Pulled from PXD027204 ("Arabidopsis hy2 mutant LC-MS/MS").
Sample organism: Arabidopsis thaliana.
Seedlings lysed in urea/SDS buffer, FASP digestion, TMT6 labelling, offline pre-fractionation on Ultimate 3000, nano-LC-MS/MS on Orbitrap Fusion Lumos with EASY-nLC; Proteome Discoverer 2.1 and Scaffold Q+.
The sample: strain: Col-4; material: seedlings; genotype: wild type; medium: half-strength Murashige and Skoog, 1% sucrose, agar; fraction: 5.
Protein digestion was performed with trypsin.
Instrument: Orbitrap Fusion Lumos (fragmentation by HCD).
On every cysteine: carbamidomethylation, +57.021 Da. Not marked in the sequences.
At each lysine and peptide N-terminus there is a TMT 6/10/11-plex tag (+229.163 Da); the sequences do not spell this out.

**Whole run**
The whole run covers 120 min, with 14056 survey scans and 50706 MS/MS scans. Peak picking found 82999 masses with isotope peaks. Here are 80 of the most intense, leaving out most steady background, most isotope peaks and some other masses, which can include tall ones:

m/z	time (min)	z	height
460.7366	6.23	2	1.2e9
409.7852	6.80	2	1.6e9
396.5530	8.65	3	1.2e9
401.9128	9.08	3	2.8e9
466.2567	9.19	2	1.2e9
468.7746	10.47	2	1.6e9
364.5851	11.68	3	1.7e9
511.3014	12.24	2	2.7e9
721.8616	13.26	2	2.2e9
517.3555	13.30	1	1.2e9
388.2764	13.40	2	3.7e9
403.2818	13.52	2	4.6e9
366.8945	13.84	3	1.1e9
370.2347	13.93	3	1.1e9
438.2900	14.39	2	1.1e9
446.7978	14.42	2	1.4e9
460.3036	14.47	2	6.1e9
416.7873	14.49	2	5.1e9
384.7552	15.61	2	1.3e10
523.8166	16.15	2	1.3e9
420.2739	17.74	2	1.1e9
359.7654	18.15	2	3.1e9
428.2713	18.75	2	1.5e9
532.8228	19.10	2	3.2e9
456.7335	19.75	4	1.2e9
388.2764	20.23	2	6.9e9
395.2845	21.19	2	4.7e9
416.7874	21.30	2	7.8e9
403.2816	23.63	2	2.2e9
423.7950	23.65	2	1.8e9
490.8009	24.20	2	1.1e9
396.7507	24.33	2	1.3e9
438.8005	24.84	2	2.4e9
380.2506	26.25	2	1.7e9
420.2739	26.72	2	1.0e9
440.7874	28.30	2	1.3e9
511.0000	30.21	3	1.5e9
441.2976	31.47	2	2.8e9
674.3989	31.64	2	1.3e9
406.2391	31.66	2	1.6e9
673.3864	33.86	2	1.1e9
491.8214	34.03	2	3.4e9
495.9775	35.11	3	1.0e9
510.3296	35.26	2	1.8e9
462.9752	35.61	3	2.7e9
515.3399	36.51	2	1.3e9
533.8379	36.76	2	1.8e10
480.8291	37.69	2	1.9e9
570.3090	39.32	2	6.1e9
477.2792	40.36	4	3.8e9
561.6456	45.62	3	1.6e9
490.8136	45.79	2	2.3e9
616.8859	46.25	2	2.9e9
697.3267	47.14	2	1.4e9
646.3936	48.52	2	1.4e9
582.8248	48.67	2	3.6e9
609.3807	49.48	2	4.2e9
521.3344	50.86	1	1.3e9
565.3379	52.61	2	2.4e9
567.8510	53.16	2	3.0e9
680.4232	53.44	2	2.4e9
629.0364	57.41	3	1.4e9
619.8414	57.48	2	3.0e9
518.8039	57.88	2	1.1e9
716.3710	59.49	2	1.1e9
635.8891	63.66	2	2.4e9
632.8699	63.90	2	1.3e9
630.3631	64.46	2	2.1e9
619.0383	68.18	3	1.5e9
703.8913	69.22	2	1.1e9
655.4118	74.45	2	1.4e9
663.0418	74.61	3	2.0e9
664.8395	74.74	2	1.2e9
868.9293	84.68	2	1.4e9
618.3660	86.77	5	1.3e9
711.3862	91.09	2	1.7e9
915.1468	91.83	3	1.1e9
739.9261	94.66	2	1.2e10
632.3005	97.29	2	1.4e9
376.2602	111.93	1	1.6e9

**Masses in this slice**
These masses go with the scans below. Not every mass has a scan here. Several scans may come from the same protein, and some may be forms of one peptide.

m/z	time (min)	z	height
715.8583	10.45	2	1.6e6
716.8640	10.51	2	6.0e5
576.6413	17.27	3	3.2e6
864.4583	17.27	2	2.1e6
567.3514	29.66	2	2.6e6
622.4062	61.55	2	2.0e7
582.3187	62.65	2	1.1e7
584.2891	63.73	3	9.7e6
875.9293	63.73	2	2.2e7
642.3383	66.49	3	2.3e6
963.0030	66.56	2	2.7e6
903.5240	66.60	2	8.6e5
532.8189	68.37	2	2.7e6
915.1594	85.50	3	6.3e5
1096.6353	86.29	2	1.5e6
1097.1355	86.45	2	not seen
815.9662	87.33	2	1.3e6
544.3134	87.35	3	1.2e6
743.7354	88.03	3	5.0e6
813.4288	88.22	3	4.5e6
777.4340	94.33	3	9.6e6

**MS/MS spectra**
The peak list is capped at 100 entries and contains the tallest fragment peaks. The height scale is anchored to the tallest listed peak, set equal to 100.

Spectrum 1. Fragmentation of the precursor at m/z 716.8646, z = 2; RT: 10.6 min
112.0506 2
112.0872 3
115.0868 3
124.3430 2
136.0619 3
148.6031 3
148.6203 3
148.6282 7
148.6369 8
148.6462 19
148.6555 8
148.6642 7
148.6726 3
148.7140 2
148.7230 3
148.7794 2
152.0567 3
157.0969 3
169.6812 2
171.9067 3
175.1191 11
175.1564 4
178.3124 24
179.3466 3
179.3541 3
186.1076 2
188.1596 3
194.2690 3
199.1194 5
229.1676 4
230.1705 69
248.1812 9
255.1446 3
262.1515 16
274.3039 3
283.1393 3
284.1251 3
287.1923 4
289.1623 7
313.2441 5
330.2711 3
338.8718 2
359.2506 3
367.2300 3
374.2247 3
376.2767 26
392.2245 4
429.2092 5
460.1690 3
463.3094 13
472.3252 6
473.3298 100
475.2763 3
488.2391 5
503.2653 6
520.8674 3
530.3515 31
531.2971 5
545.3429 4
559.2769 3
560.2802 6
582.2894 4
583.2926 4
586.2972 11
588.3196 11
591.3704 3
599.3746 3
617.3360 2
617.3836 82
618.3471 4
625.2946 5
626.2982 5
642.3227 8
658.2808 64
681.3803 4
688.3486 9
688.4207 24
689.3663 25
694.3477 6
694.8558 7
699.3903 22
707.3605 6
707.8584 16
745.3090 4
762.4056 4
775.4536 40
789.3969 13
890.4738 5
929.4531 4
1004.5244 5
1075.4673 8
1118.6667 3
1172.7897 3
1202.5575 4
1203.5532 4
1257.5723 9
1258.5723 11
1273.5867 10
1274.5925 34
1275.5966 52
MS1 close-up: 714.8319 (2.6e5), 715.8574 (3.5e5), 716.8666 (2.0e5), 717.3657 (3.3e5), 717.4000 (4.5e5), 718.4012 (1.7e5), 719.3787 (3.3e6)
What each peak is: 175.1191: y1 +R, 262.1515: y2 +S, 642.3227: y6, 287.1923: b1 +G, 374.2247: b2 +S, 503.2653: b3 +E, 688.3486: b5 +GQ, 789.3969: b6 +T, 625.2946: y6-NH3, 475.2763: a3, 112.0872: Imm-R-NH3, 230.1705: intact tag, 626.2982: y6-NH3 13C
Best match: GSEGQTPPGESR isolated at M+2
Confidence: 80%

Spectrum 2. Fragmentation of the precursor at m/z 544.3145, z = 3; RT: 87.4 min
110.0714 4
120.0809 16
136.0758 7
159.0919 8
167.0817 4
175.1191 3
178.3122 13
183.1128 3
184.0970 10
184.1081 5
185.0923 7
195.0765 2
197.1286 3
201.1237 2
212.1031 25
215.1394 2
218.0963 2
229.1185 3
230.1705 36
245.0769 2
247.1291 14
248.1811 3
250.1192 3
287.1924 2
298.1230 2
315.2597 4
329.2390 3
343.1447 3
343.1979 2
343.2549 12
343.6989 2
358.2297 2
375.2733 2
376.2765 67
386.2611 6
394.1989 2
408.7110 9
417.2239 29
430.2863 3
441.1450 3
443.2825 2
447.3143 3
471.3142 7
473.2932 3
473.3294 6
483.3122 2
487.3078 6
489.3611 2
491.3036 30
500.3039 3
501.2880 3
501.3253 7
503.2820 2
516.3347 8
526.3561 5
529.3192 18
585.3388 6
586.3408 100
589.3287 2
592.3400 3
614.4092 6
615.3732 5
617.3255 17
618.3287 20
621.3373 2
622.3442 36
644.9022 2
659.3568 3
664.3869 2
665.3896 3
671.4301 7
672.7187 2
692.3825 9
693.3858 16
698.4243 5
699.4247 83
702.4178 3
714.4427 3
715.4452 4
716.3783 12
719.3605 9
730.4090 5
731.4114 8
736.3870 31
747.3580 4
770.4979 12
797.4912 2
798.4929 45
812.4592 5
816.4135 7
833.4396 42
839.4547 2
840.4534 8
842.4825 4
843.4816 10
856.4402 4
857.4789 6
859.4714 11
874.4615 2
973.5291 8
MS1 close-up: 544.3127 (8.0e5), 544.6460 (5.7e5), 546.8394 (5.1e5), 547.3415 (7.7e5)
What each peak is: 376.2765: y1 +K, 491.3036: y2 +D, 622.3442: y3 +M, 736.3870: y4 +N, 833.4396: y5 +P, 417.2239: y5 2+, 343.2549: b1 +L, 471.3142: b2 +Q, 586.3408: b3 +D, 699.4247: b4 +L, 798.4929: b5 +V, 473.2932: y2-H2O, 719.3605: y4-NH3, 816.4135: y5-NH3, 408.7110: y5-NH3 2+, 315.2597: a1, 671.4301: a4, 770.4979: a5, 184.1081: internal PN-CO, 197.1286: internal VP, 201.1237: internal DL-CO, 212.1031: internal PN, 229.1185: internal DL, 343.1447: internal PNM, 230.1705: intact tag
Best match: LQDLVPNMDK
Confidence: 99%

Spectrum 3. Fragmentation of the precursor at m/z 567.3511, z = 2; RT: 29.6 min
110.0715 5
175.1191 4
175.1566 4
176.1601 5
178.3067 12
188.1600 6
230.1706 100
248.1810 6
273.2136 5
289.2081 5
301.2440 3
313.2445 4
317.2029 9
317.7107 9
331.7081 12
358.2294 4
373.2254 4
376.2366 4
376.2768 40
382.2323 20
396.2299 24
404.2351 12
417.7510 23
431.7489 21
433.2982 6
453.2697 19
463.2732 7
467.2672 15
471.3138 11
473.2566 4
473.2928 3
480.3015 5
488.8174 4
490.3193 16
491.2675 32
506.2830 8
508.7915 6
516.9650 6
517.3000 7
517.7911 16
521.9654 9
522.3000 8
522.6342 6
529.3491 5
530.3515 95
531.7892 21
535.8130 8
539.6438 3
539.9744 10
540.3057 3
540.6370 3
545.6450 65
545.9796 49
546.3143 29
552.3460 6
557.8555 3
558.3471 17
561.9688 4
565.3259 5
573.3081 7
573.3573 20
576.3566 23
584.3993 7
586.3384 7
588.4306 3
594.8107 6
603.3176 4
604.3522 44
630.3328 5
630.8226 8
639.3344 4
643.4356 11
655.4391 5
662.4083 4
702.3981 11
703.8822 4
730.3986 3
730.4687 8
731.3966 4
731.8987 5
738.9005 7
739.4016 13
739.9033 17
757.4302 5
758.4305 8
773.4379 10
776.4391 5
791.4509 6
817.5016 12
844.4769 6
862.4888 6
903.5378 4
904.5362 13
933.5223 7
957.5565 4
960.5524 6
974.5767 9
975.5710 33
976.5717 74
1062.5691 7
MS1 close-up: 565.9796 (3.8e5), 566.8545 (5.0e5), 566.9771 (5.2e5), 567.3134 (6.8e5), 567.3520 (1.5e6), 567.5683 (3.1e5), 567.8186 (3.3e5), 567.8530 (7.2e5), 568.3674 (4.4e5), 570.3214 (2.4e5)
What each peak is: 376.2768: y1 +K, 433.2982: y2 +G, 530.3515: y3 +P, 643.4356: y4 +L, 730.4687: y5 +S, 817.5016: y6 +S, 317.2029: b1 +S, 404.2351: b2 +S, 491.2675: b3 +S, 604.3522: b4 +L, 758.4305: b6 +PG, 473.2566: b3-H2O, 586.3384: b4-H2O, 289.2081: a1, 376.2366: a2, 463.2732: a3, 576.3566: a4, 558.3471: parent-H2O 2+, 230.1706: intact tag
Best match: SSSLPGK
Confidence: 99%

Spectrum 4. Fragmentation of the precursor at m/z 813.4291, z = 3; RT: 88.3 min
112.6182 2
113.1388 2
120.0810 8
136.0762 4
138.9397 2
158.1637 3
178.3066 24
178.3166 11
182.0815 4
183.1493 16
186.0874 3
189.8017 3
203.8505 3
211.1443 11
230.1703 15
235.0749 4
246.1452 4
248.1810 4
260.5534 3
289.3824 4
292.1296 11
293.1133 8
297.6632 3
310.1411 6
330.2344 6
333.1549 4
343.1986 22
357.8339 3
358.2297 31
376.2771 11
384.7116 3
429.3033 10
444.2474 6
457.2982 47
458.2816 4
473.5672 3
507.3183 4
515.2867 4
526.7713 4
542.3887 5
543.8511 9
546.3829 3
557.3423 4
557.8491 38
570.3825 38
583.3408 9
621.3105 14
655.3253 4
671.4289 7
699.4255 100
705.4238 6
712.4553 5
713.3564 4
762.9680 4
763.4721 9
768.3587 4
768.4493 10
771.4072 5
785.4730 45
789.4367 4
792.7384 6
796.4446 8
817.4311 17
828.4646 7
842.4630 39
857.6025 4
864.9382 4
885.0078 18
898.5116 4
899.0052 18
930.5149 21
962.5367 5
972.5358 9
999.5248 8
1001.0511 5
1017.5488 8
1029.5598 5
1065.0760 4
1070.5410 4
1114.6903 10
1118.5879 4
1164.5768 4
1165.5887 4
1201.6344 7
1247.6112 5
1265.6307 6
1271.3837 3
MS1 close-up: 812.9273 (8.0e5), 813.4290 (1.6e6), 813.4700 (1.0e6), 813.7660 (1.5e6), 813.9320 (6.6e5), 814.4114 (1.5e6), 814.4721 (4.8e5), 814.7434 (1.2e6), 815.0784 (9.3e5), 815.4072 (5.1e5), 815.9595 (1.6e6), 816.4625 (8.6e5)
What each peak is: no ion series assigned
Best match: unassigned

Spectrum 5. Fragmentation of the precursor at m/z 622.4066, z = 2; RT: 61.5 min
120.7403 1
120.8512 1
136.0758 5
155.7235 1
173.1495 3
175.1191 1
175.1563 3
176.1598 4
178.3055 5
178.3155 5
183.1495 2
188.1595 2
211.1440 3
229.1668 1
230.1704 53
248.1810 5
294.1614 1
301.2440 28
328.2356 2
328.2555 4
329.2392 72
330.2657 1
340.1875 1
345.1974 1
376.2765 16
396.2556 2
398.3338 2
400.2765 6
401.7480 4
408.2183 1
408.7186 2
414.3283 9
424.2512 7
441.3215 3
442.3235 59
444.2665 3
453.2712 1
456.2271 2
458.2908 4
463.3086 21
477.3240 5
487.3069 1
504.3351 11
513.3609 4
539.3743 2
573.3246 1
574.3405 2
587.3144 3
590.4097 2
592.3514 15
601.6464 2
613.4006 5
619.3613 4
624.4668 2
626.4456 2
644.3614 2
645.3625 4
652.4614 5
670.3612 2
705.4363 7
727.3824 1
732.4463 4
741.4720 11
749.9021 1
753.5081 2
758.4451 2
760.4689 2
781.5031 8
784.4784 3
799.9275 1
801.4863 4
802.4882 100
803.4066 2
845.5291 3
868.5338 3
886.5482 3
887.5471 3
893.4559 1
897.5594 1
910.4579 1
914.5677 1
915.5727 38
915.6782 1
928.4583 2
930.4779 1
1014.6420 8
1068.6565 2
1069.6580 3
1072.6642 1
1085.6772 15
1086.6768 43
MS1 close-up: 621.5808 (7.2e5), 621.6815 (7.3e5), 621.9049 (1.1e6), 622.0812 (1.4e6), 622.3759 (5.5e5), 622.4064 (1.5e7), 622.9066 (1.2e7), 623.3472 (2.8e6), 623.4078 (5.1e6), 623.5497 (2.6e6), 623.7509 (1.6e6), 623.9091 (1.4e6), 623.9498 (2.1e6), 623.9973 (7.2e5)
What each peak is: 376.2765: y1 +K, 463.3086: y2 +S, 592.3514: y3 +E, 705.4363: y4 +L, 802.4882: y5 +P, 401.7480: y5 2+, 915.5727: y6 +L, 458.2908: y6 2+, 329.2392: b1 +V, 442.3235: b2 +L, 539.3743: b3 +P, 652.4614: b4 +L, 781.5031: b5 +E, 868.5338: b6 +S, 574.3405: y3-H2O, 784.4784: y5-H2O, 897.5594: y6-H2O, 301.2440: a1, 414.3283: a2, 624.4668: a4, 753.5081: a5, 613.4006: parent-H2O 2+, 183.1495: internal LP-CO, 211.1440: internal LP, 340.1875: internal PLE, 453.2712: internal LPLE, 230.1704: intact tag
Best match: VLPLESK
Confidence: 99%
Probably mixed in: DVPEGNSLSM(ox)ITK (3+, m/z 622.34): 444.2665: b2, 477.3240: y2, 590.4097: y3, 670.3612: b4, 727.3824: b5, 928.4583: b7

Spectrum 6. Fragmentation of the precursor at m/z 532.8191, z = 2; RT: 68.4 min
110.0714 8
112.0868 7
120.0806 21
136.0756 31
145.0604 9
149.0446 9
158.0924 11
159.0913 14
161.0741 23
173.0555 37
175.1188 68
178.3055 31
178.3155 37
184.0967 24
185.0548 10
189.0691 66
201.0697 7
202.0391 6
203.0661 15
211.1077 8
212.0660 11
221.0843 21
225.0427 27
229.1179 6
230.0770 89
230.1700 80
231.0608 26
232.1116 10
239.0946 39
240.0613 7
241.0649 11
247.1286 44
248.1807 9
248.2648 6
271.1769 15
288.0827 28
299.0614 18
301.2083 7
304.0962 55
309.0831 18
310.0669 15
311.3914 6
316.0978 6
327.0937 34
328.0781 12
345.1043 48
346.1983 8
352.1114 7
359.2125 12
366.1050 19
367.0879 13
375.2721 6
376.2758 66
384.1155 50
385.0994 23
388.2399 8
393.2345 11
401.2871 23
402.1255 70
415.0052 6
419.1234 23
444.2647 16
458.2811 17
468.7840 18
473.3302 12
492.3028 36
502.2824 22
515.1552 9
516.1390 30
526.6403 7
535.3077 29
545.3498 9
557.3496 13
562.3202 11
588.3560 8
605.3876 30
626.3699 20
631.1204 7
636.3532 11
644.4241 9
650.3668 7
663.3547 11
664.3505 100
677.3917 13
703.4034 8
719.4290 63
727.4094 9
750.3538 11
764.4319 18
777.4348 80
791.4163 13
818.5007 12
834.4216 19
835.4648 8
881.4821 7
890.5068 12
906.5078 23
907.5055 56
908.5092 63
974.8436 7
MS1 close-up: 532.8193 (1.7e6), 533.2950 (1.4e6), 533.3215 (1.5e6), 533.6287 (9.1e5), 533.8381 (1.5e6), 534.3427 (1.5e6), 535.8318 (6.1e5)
What each peak is: 175.1188: y1 +R, 401.2871: y3 +LL, 677.3917: y5 +FE, 764.4319: y6 +S, 301.2083: b1 +A, 388.2399: b2 +S, 535.3077: b3 +F, 664.3505: b4 +E, 777.4348: b5 +L, 158.0924: y1-NH3, 271.1769: y2-NH3, 636.3532: a4, 112.0868: Imm-R-NH3, 120.0806: Imm-F, 230.1700: intact tag
Best match: ASFELLR
Confidence: 98%

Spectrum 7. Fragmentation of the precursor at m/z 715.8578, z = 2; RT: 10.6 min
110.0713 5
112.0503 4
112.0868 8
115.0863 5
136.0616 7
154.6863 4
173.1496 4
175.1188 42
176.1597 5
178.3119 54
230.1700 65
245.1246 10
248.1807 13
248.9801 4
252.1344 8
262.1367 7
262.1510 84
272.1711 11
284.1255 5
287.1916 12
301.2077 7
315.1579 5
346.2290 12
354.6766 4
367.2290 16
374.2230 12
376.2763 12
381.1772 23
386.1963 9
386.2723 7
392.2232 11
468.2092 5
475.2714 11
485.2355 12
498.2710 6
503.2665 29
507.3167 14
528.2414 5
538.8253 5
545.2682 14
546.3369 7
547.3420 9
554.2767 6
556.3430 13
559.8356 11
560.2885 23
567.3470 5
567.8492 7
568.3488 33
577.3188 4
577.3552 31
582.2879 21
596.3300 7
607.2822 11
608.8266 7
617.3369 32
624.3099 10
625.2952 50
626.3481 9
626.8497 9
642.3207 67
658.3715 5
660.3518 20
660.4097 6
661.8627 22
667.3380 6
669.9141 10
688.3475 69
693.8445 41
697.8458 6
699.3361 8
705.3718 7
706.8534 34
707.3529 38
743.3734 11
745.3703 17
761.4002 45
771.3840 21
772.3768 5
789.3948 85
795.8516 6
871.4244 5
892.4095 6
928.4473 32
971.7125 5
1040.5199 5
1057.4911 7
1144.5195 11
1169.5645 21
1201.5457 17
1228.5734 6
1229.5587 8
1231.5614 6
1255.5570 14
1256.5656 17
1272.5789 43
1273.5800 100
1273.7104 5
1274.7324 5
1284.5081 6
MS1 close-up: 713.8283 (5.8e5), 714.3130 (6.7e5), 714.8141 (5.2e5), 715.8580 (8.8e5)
What each peak is: 175.1188: y1 +R, 262.1510: y2 +S, 545.2682: y5 +PGE, 642.3207: y6 +P, 743.3734: y7 +T, 871.4244: y8 +Q, 928.4473: y9 +G, 1057.4911: y10 +E, 1144.5195: y11 +S, 287.1916: b1 +G, 374.2230: b2 +S, 503.2665: b3 +E, 560.2885: b4 +G, 688.3475: b5 +Q, 789.3948: b6 +T, 1040.5199: b9 +PPG, 1169.5645: b10 +E, 245.1246: y2-NH3, 528.2414: y5-NH3, 624.3099: y6-H2O, 625.2952: y6-NH3, 771.3840: b6-H2O, 346.2290: a2, 475.2714: a3, 660.3518: a5, 761.4002: a6, 706.8534: parent-H2O 2+, 252.1344: internal PPG, 284.1255: internal PGE, 381.1772: internal PPGE, 468.2092: internal PPGES, 112.0868: Imm-R-NH3, 230.1700: intact tag, 707.3529: parent-H2O 2+ 13C
Best match: GSEGQTPPGESR
Confidence: 99%

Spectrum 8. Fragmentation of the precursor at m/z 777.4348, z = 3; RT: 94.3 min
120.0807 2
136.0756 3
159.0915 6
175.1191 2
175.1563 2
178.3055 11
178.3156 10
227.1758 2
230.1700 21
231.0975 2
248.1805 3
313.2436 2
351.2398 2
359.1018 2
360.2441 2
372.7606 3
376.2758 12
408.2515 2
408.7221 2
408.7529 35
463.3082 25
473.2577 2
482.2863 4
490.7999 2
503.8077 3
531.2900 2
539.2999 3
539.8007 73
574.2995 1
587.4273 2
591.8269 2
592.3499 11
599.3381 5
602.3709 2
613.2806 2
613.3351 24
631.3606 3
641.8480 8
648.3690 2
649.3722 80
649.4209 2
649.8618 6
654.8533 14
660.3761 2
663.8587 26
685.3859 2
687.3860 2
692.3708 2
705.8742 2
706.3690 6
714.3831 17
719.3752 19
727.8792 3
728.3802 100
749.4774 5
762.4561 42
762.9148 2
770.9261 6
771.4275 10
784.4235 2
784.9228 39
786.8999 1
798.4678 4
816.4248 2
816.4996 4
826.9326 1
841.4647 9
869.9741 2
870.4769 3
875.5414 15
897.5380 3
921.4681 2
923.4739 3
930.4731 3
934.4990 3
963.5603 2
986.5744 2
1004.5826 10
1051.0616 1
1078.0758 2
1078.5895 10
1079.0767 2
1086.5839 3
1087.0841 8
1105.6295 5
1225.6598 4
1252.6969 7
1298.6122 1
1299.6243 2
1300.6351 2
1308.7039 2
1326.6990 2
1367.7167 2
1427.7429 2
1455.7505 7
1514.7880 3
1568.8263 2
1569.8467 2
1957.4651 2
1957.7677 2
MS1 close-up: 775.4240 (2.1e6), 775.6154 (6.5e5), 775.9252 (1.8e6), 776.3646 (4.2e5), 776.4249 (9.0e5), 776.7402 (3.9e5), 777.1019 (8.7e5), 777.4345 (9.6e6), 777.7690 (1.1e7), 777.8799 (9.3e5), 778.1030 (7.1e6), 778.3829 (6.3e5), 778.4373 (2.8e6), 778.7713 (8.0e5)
What each peak is: 376.2758: y1 +K, 463.3082: y2 +S, 592.3499: y3 +E, 649.3722: y4 +G, 762.4561: y5 +L, 875.5414: y6 +L, 1004.5826: y7 +E, 1105.6295: y8 +T, 1252.6969: y9 +F, 1367.7167: y10 +D, 1514.7880: y11 +F, 587.4273: b1 +K, 351.2398: b2 2+ +N, 816.4996: b3 +D, 408.7529: b3 2+, 963.5603: b4 +F, 482.2863: b4 2+, 1078.5895: b5 +D, 539.8007: b5 2+, 1225.6598: b6 +F, 613.3351: b6 2+, 1326.6990: b7 +T, 663.8587: b7 2+, 1455.7505: b8 +E, 728.3802: b8 2+, 1568.8263: b9 +L, 784.9228: b9 2+, 841.4647: b10 2+ +L, 869.9741: b11 2+ +G, 934.4990: b12 2+ +E, 631.3606: y4-H2O, 986.5744: y7-H2O, 531.2900: b5-NH3 2+, 1308.7039: b7-H2O, 654.8533: b7-H2O 2+, 719.3752: b8-H2O 2+, 771.4275: parent-H2O 3+, 227.1758: internal LL, 231.0975: internal TE, 120.0807: Imm-F, 230.1700: intact tag, 870.4769: b11 2+ 13C
Best match: KNDFDFTELLGESK
Confidence: 99%

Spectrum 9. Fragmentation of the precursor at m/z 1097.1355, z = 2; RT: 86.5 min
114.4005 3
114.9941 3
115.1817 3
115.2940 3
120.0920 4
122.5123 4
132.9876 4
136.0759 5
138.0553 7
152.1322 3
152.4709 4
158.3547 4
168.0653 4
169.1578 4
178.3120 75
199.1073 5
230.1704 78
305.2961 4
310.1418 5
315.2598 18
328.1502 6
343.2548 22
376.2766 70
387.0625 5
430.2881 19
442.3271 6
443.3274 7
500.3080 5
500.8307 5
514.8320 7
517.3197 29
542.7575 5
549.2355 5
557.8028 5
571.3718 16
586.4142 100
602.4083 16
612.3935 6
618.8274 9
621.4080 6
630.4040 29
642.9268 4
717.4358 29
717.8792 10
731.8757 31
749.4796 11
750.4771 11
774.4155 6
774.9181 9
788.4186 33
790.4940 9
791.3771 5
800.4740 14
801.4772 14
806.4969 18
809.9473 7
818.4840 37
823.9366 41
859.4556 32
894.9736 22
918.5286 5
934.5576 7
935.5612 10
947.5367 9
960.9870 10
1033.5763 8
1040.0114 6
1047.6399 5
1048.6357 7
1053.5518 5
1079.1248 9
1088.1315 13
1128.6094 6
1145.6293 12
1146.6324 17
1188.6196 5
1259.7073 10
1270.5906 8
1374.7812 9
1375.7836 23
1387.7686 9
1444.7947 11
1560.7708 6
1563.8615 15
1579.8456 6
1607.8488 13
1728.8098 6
What each peak is: 376.2766: y1 +K, 586.4142: y3 +PI, 749.4796: y4 +Y, 806.4969: y5 +G, 934.5576: y6 +Q, 1047.6399: y7 +I, 1374.7812: y10 +PTE, 343.2548: b1 +L, 430.2881: b2 +S, 517.3197: b3 +S, 630.4040: b4 +I, 717.4358: b5 +S, 818.4840: b6 +T, 1145.6293: b9 +PTE, 612.3935: b4-H2O, 800.4740: b6-H2O, 315.2598: a1, 602.4083: a4, 790.4940: a6, 1088.1315: parent-NH3 2+, 310.1418: internal PTE-H2O, 328.1502: internal PTE, 136.0759: Imm-Y, 230.1704: intact tag, 750.4771: y4 13C, 801.4772: b6-H2O 13C, 935.5612: y6 13C, 1048.6357: y7 13C, 1146.6324: b9 13C, 1375.7836: y10 13C
Best match: LSSISTPTEIQGYPIK isolated at M+1
Confidence: 95%

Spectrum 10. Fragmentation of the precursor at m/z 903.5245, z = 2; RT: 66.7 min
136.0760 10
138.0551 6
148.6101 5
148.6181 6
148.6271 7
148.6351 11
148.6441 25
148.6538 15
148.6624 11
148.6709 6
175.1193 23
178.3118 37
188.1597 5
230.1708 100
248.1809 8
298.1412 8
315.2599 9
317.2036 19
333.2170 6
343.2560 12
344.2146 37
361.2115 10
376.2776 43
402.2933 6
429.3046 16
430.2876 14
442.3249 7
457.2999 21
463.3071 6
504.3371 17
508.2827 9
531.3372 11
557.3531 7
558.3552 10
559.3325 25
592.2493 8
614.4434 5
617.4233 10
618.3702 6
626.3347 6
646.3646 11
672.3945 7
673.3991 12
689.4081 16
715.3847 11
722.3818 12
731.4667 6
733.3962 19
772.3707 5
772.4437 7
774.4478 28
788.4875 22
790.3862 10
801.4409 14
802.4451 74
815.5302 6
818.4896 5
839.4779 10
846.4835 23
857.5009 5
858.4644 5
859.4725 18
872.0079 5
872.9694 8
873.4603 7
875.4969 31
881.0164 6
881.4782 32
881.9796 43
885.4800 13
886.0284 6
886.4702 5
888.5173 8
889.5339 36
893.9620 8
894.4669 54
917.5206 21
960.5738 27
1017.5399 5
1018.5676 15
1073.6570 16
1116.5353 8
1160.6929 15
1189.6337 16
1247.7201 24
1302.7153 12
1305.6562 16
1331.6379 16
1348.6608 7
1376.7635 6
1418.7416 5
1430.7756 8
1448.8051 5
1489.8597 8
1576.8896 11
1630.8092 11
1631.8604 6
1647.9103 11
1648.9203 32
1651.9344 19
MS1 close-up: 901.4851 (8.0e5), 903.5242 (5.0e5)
What each peak is: 376.2776: y1 +K, 504.3371: y2 +Q, 617.4233: y3 +L, 731.4667: y4 +N, 788.4875: y5 +G, 889.5339: y6 +T, 960.5738: y7 +A, 1073.6570: y8 +L, 1160.6929: y9 +S, 1247.7201: y10 +S, 1376.7635: y11 +E, 1489.8597: y12 +L, 317.2036: b1 +S, 430.2876: b2 +L, 559.3325: b3 +E, 646.3646: b4 +S, 733.3962: b5 +S, 846.4835: b6 +L, 917.5206: b7 +A, 1018.5676: b8 +T, 1189.6337: b10 +GN, 1302.7153: b11 +L, 1430.7756: b12 +Q, 715.3847: b5-H2O, 402.2933: a2, 531.3372: a3, 618.3702: a4, 818.4896: a6, 230.1708: intact tag
Best match: SLESSLATGNLQK
Confidence: 99%

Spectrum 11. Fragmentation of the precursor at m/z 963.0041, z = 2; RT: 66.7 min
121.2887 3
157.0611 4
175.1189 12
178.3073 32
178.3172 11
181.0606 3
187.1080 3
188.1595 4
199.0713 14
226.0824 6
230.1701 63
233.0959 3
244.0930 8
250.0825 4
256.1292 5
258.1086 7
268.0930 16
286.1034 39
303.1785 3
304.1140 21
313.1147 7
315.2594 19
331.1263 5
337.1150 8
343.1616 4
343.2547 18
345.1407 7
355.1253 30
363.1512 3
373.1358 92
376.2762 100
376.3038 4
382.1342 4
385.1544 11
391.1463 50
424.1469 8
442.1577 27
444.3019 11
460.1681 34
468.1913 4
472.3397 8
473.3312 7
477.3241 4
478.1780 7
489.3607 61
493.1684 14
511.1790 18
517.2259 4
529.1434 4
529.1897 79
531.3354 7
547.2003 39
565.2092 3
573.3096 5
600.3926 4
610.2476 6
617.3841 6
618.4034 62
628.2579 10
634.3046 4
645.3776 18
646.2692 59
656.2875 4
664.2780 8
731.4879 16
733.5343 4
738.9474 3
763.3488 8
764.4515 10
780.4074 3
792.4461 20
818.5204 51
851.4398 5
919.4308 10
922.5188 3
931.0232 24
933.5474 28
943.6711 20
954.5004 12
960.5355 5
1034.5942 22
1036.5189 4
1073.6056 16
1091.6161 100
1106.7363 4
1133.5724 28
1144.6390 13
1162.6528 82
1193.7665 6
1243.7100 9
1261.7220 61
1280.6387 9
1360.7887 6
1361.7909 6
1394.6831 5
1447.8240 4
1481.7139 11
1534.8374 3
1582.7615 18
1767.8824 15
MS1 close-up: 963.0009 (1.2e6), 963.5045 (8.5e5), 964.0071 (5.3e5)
What each peak is: 175.1189: y1 +R, 303.1785: y2 +Q, 780.4074: y6, 851.4398: y7 +A, 1036.5189: y9 +AN, 1133.5724: y10 +P, 1280.6387: y11 +F, 1394.6831: y12 +N, 1481.7139: y13 +S, 1582.7615: y14 +T, 343.2547: b1 +I, 444.3019: b2 +T, 531.3354: b3 +S, 645.3776: b4 +N, 792.4461: b5 +F, 960.5355: b7 +PA, 315.2594: a1, 617.3841: a4, 764.4515: a5, 954.5004: parent-NH3 2+, 230.1701: intact tag
Best match: ITSNFPANASYNIQR
Confidence: 90%

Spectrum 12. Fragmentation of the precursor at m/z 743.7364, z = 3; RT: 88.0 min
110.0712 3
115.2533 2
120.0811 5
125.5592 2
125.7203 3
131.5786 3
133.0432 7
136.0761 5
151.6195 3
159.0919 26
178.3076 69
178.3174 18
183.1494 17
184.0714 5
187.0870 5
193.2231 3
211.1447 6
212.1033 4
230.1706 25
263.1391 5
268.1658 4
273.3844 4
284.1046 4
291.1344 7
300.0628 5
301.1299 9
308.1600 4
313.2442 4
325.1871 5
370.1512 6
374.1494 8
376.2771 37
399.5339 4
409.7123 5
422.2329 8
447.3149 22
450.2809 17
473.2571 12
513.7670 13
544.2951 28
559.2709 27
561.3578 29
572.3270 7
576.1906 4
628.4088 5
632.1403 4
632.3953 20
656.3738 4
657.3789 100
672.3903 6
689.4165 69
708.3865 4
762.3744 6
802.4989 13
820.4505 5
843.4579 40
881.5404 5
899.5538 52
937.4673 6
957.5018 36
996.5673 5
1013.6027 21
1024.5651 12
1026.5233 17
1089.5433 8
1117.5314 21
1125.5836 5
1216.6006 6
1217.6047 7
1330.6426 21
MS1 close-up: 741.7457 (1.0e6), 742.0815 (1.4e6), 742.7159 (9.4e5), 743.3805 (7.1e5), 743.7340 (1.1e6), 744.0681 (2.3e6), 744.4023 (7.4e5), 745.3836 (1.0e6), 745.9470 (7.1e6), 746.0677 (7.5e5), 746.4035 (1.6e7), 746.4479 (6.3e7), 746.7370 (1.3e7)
What each peak is: 376.2771: y1 +K, 447.3149: y2 +A, 561.3578: y3 +N, 632.3953: y4 +A, 689.4165: y5 +G, 802.4989: y6 +L, 899.5538: y7 +P, 450.2809: y7 2+, 1013.6027: y8 +N, 473.2571: b2 +NE, 544.2951: b3 +A, 657.3789: b4 +L, 843.4579: b5 +W, 957.5018: b6 +N, 1117.5314: b7 +C, 1216.6006: b8 +V, 1330.6426: b9 +N, 672.3903: y5-NH3, 996.5673: y8-NH3, 1089.5433: a7, 183.1494: internal PL-CO, 211.1447: internal PL, 212.1033: internal NP, 268.1658: internal PLG, 301.1299: internal WN, 325.1871: internal NPL, 374.1494: internal NCV, 133.0432: Imm-C(cam), 159.0919: Imm-W, 230.1706: intact tag, 1217.6047: b8 13C
Best match: NEALWNCVNPLGANAK
Confidence: 99%

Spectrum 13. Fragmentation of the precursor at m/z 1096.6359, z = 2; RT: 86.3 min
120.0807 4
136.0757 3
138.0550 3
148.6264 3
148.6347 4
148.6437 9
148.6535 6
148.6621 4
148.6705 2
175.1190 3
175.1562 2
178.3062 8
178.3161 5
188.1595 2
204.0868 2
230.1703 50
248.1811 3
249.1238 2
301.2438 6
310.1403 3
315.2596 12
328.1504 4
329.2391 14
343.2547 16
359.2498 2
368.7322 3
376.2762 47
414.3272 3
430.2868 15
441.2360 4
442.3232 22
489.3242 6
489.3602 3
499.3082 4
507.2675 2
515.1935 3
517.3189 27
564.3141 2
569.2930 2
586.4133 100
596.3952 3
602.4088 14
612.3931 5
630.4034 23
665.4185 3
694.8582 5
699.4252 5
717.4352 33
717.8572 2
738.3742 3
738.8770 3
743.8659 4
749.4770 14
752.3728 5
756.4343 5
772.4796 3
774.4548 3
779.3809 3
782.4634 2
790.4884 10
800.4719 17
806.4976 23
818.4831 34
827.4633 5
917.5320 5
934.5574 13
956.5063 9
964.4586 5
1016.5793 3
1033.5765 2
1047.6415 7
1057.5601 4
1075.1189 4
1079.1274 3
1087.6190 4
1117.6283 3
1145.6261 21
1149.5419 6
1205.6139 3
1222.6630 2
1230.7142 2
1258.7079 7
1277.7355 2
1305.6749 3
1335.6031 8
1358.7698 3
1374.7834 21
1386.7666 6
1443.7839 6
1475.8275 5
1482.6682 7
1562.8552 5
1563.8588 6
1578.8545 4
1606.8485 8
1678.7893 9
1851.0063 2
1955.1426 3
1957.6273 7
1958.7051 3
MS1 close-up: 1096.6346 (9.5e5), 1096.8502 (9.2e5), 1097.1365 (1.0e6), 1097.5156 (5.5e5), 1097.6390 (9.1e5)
What each peak is: 376.2762: y1 +K, 489.3602: y2 +I, 586.4133: y3 +P, 749.4770: y4 +Y, 806.4976: y5 +G, 934.5574: y6 +Q, 1047.6415: y7 +I, 1277.7355: y9 +TE, 1374.7834: y10 +P, 1475.8275: y11 +T, 1562.8552: y12 +S, 343.2547: b1 +L, 430.2868: b2 +S, 517.3189: b3 +S, 630.4034: b4 +I, 717.4352: b5 +S, 818.4831: b6 +T, 1016.5793: b8 +PT, 1145.6261: b9 +E, 1258.7079: b10 +I, 1386.7666: b11 +Q, 1443.7839: b12 +G, 1606.8485: b13 +Y, 359.2498: y1-NH3, 917.5320: y6-NH3, 499.3082: b3-H2O, 612.3931: b4-H2O, 699.4252: b5-H2O, 800.4719: b6-H2O, 315.2596: a1, 489.3242: a3, 602.4088: a4, 790.4884: a6, 1117.6283: a9, 1230.7142: a10, 1358.7698: a11, 1578.8545: a13, 1087.6190: parent-H2O 2+, 310.1403: internal PTE-H2O, 328.1504: internal PTE, 441.2360: internal PTEI, 569.2930: internal PTEIQ, 136.0757: Imm-Y, 230.1703: intact tag, 1563.8588: y12 13C
Best match: LSSISTPTEIQGYPIK
Confidence: 99%

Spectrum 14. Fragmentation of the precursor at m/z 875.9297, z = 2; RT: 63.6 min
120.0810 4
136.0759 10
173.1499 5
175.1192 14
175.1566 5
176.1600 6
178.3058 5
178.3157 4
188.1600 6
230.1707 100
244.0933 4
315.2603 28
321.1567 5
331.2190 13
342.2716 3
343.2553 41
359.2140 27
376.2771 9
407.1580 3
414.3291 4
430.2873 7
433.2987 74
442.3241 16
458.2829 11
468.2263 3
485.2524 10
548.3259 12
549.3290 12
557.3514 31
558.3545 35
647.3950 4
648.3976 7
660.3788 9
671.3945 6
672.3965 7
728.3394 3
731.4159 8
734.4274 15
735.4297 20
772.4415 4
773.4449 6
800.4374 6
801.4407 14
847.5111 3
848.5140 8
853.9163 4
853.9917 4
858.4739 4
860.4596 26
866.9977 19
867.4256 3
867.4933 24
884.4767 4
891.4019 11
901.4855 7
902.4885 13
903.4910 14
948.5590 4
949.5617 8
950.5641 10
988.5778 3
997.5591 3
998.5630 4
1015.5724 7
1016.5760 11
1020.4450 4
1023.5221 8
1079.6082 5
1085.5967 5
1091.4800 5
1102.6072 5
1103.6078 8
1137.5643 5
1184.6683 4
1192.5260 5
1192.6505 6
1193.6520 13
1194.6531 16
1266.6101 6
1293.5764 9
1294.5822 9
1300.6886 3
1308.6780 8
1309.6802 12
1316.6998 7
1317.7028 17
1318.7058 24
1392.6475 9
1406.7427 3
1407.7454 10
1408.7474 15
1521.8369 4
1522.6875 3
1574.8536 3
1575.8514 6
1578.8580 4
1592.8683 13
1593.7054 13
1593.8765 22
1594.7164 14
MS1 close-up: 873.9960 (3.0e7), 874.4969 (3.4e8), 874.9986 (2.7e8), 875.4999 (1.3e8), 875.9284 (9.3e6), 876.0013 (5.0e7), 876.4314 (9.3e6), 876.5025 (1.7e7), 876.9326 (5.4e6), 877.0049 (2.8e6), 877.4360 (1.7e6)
What each peak is: 175.1192: y1 +R, 485.2524: y3 +FY, 728.3394: y5 +NE, 891.4019: y6 +Y, 1020.4450: y7 +E, 1091.4800: y8 +A, 1192.5260: y9 +T, 1293.5764: y10 +T, 1392.6475: y11 +V, 359.2140: b1 +E, 458.2829: b2 +V, 660.3788: b4 +TT, 731.4159: b5 +A, 860.4596: b6 +E, 1023.5221: b7 +Y, 1137.5643: b8 +N, 1266.6101: b9 +E, 321.1567: y2-NH3, 468.2263: y3-NH3, 331.2190: a1, 430.2873: a2, 867.4256: parent-NH3 2+, 120.0810: Imm-F, 136.0759: Imm-Y, 230.1707: intact tag, 1294.5822: y10 13C
Best match: EVTTAEYNEFYR
Confidence: 99%
Probably mixed in: IVDNETISVDGK (2+, m/z 874.50): 376.2771: y1, 433.2987: y2, 442.3241: b2, 548.3259: y3, 557.3514: b3, 647.3950: y4, 671.3945: b4, 734.4274: y5, 800.4374: b5, 847.5111: y6, 901.4855: b6, 948.5590: y7

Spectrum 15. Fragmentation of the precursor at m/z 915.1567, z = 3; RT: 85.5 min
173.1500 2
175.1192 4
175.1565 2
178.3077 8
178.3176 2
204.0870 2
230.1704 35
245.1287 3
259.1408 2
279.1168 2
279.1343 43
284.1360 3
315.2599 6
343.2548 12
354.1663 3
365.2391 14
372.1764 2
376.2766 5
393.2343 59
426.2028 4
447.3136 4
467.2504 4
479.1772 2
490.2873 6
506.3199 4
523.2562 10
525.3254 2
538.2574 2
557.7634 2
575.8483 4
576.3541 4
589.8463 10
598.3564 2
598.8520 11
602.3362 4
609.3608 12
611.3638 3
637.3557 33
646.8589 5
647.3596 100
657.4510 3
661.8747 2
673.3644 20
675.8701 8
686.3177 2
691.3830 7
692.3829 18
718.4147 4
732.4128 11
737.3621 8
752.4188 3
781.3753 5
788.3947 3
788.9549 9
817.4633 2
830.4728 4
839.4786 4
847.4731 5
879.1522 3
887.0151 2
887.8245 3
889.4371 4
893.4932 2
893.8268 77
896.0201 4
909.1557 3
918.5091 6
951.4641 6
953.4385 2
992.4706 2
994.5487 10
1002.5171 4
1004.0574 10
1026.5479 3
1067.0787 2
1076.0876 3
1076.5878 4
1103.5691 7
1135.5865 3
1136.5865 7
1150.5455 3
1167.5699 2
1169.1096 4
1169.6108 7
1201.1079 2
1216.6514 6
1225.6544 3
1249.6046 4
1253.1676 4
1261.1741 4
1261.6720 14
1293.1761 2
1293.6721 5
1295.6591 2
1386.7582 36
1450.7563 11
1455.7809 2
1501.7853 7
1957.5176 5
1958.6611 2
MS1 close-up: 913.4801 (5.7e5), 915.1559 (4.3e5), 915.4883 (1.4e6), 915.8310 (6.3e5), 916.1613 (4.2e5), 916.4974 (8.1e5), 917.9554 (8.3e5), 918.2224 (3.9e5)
What each peak is: 175.1192: y1 +R, 737.3621: y7, 953.4385: y9 +TD, 1167.5699: y11 +TL, 1450.7563: y14 +GII, 1026.5479: y17 2+ +KEN(deam), 1201.1079: y20 2+ +YAD, 343.2548: b1 +I, 506.3199: b2 +Y, 692.3829: b4 +AD, 525.3254: b5 2+ +K, 589.8463: b6 2+ +E, 647.3596: b7 2+ +N(deam), 675.8701: b8 2+ +G, 732.4128: b9 2+ +I, 788.9549: b10 2+ +I, 839.4786: b11 2+ +T, 896.0201: b12 2+ +L, 1004.0574: b14 2+ +TD, 1076.0876: b16 2+ +SG, 259.1408: y2-NH3, 673.3644: y7-CH4SO, 788.3947: y8-CH4SO, 889.4371: y9-CH4SO, 1002.5171: y10-CH4SO, 1103.5691: y11-CH4SO, 1150.5455: y11-NH3, 1216.6514: y12-CH4SO, 1386.7582: y14-CH4SO, 1501.7853: y15-CH4SO, 994.5487: y17-CH4SO 2+, 1169.1096: y20-CH4SO 2+, 830.4728: b11-H2O 2+, 887.0151: b12-H2O 2+, 1067.0787: b16-H2O 2+, 1225.6544: b19-H2O 2+, 315.2599: a1, 893.8268: parent-CH4SO 3+, 909.1557: parent-H2O 3+, 602.3362: internal DKE, 230.1704: intact tag, 1076.5878: b16 2+ 13C, 1169.6108: y20-CH4SO 2+ 13C
Best match: IYADKEN(deam)GIITLTDSGIGM(ox)TR
Confidence: 99%

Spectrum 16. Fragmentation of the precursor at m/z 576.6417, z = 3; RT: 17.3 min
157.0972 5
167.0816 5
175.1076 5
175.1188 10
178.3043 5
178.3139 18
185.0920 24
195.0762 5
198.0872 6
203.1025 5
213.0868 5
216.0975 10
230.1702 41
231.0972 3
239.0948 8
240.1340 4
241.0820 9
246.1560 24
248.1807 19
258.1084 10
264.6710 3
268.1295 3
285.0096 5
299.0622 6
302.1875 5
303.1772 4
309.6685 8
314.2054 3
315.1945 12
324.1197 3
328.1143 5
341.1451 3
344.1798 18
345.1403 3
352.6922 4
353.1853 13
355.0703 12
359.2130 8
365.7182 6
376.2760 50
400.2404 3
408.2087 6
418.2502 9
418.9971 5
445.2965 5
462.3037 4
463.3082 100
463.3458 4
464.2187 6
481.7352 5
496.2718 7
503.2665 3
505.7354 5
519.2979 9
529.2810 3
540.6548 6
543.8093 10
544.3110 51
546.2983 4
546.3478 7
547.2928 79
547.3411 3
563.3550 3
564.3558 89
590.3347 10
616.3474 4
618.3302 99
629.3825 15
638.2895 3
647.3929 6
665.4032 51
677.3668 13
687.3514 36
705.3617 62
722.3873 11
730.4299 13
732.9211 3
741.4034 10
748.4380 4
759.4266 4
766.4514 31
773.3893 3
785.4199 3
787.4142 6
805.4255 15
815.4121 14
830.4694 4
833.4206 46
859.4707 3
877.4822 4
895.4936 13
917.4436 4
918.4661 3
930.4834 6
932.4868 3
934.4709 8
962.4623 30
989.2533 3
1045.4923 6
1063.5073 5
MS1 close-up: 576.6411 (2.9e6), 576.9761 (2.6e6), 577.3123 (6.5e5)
What each peak is: 376.2760: y1 +K, 463.3082: y2 +S, 564.3558: y3 +T, 665.4032: y4 +T, 766.4514: y5 +T, 895.4936: y6 +E, 418.2502: b2 +ST, 547.2928: b3 +E, 618.3302: b4 +A, 705.3617: b5 +S, 833.4206: b6 +Q, 962.4623: b7 +E, 1063.5073: b8 +T, 445.2965: y2-H2O, 546.3478: y3-H2O, 647.3929: y4-H2O, 748.4380: y5-H2O, 877.4822: y6-H2O, 400.2404: b2-H2O, 529.2810: b3-H2O, 687.3514: b5-H2O, 815.4121: b6-H2O, 1045.4923: b8-H2O, 519.2979: a3, 590.3347: a4, 677.3668: a5, 805.4255: a6, 934.4709: a7, 175.1076: internal TT-CO, 185.0920: internal TT-H2O, 198.0872: internal SQ-H2O, 203.1025: internal TT, 213.0868: internal TE-H2O, 216.0975: internal SQ, 231.0972: internal TE, 258.1084: internal QE, 345.1403: internal SQE, 230.1702: intact tag
Best match: STEASQETTTSK
Confidence: 99%

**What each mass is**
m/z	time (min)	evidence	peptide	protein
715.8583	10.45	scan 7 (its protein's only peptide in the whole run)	GSEGQTPPGESR	At2g26730 (rests on one peptide)
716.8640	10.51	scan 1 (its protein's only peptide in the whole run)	GSEGQTPPGESR isolated at M+2 (uncertain)	At2g26730, if the peptide is right (rests on one peptide)
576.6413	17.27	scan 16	STEASQETTTSK	GYRBM
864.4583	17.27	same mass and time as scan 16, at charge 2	STEASQETTTSK	GYRBM
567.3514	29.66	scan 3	SSSLPGK	GYRBM (or a close relative)
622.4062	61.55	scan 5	VLPLESK	GYRBM
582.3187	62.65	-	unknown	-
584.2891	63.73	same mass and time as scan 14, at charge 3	EVTTAEYNEFYR	HSP90-6
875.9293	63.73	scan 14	EVTTAEYNEFYR	HSP90-6
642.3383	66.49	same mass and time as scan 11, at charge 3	ITSNFPANASYNIQR	GYRBM
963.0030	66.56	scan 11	ITSNFPANASYNIQR	GYRBM
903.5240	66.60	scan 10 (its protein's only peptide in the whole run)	SLESSLATGNLQK	CHMP1B (rests on one peptide)
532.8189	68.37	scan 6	ASFELLR	CBE1
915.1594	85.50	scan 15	IYADKEN(deam)GIITLTDSGIGM(ox)TR	HSP90-6
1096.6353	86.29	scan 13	LSSISTPTEIQGYPIK	CBE1
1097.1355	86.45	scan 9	LSSISTPTEIQGYPIK isolated at M+1	CBE1
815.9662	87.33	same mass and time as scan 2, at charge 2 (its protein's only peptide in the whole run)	LQDLVPNMDK	BHLH128 (rests on one peptide)
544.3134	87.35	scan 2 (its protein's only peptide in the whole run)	LQDLVPNMDK	BHLH128 (rests on one peptide)
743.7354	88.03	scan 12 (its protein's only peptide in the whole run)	NEALWNCVNPLGANAK	Endonuclease or glycosyl hydrolase (A0A654FJZ8) (rests on one peptide)
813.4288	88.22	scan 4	unknown	-
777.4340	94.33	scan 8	KNDFDFTELLGESK	CBE1

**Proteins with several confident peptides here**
- Scans 3, 5, 11 and 16: 4 peptides of DNA gyrase subunit B, mitochondrial (GYRBM, Q94BZ7). These scans cover residues 78-89, 245-251, 495-501 and 650-664 of its 732 residues. 1 of the peptides could also come from a close relative.
- Scans 6, 8, 9 and 13: 3 peptides of Chorismate synthase (CBE1, Q56YR0). These scans cover residues 230-236, 255-268 and 404-419 of its 991 residues.
- Scans 14 and 15: 2 peptides of Heat shock protein 90-6, mitochondrial (HSP90-6, F4JFN3). These scans cover residues 157-177 and 365-376 of its 799 residues.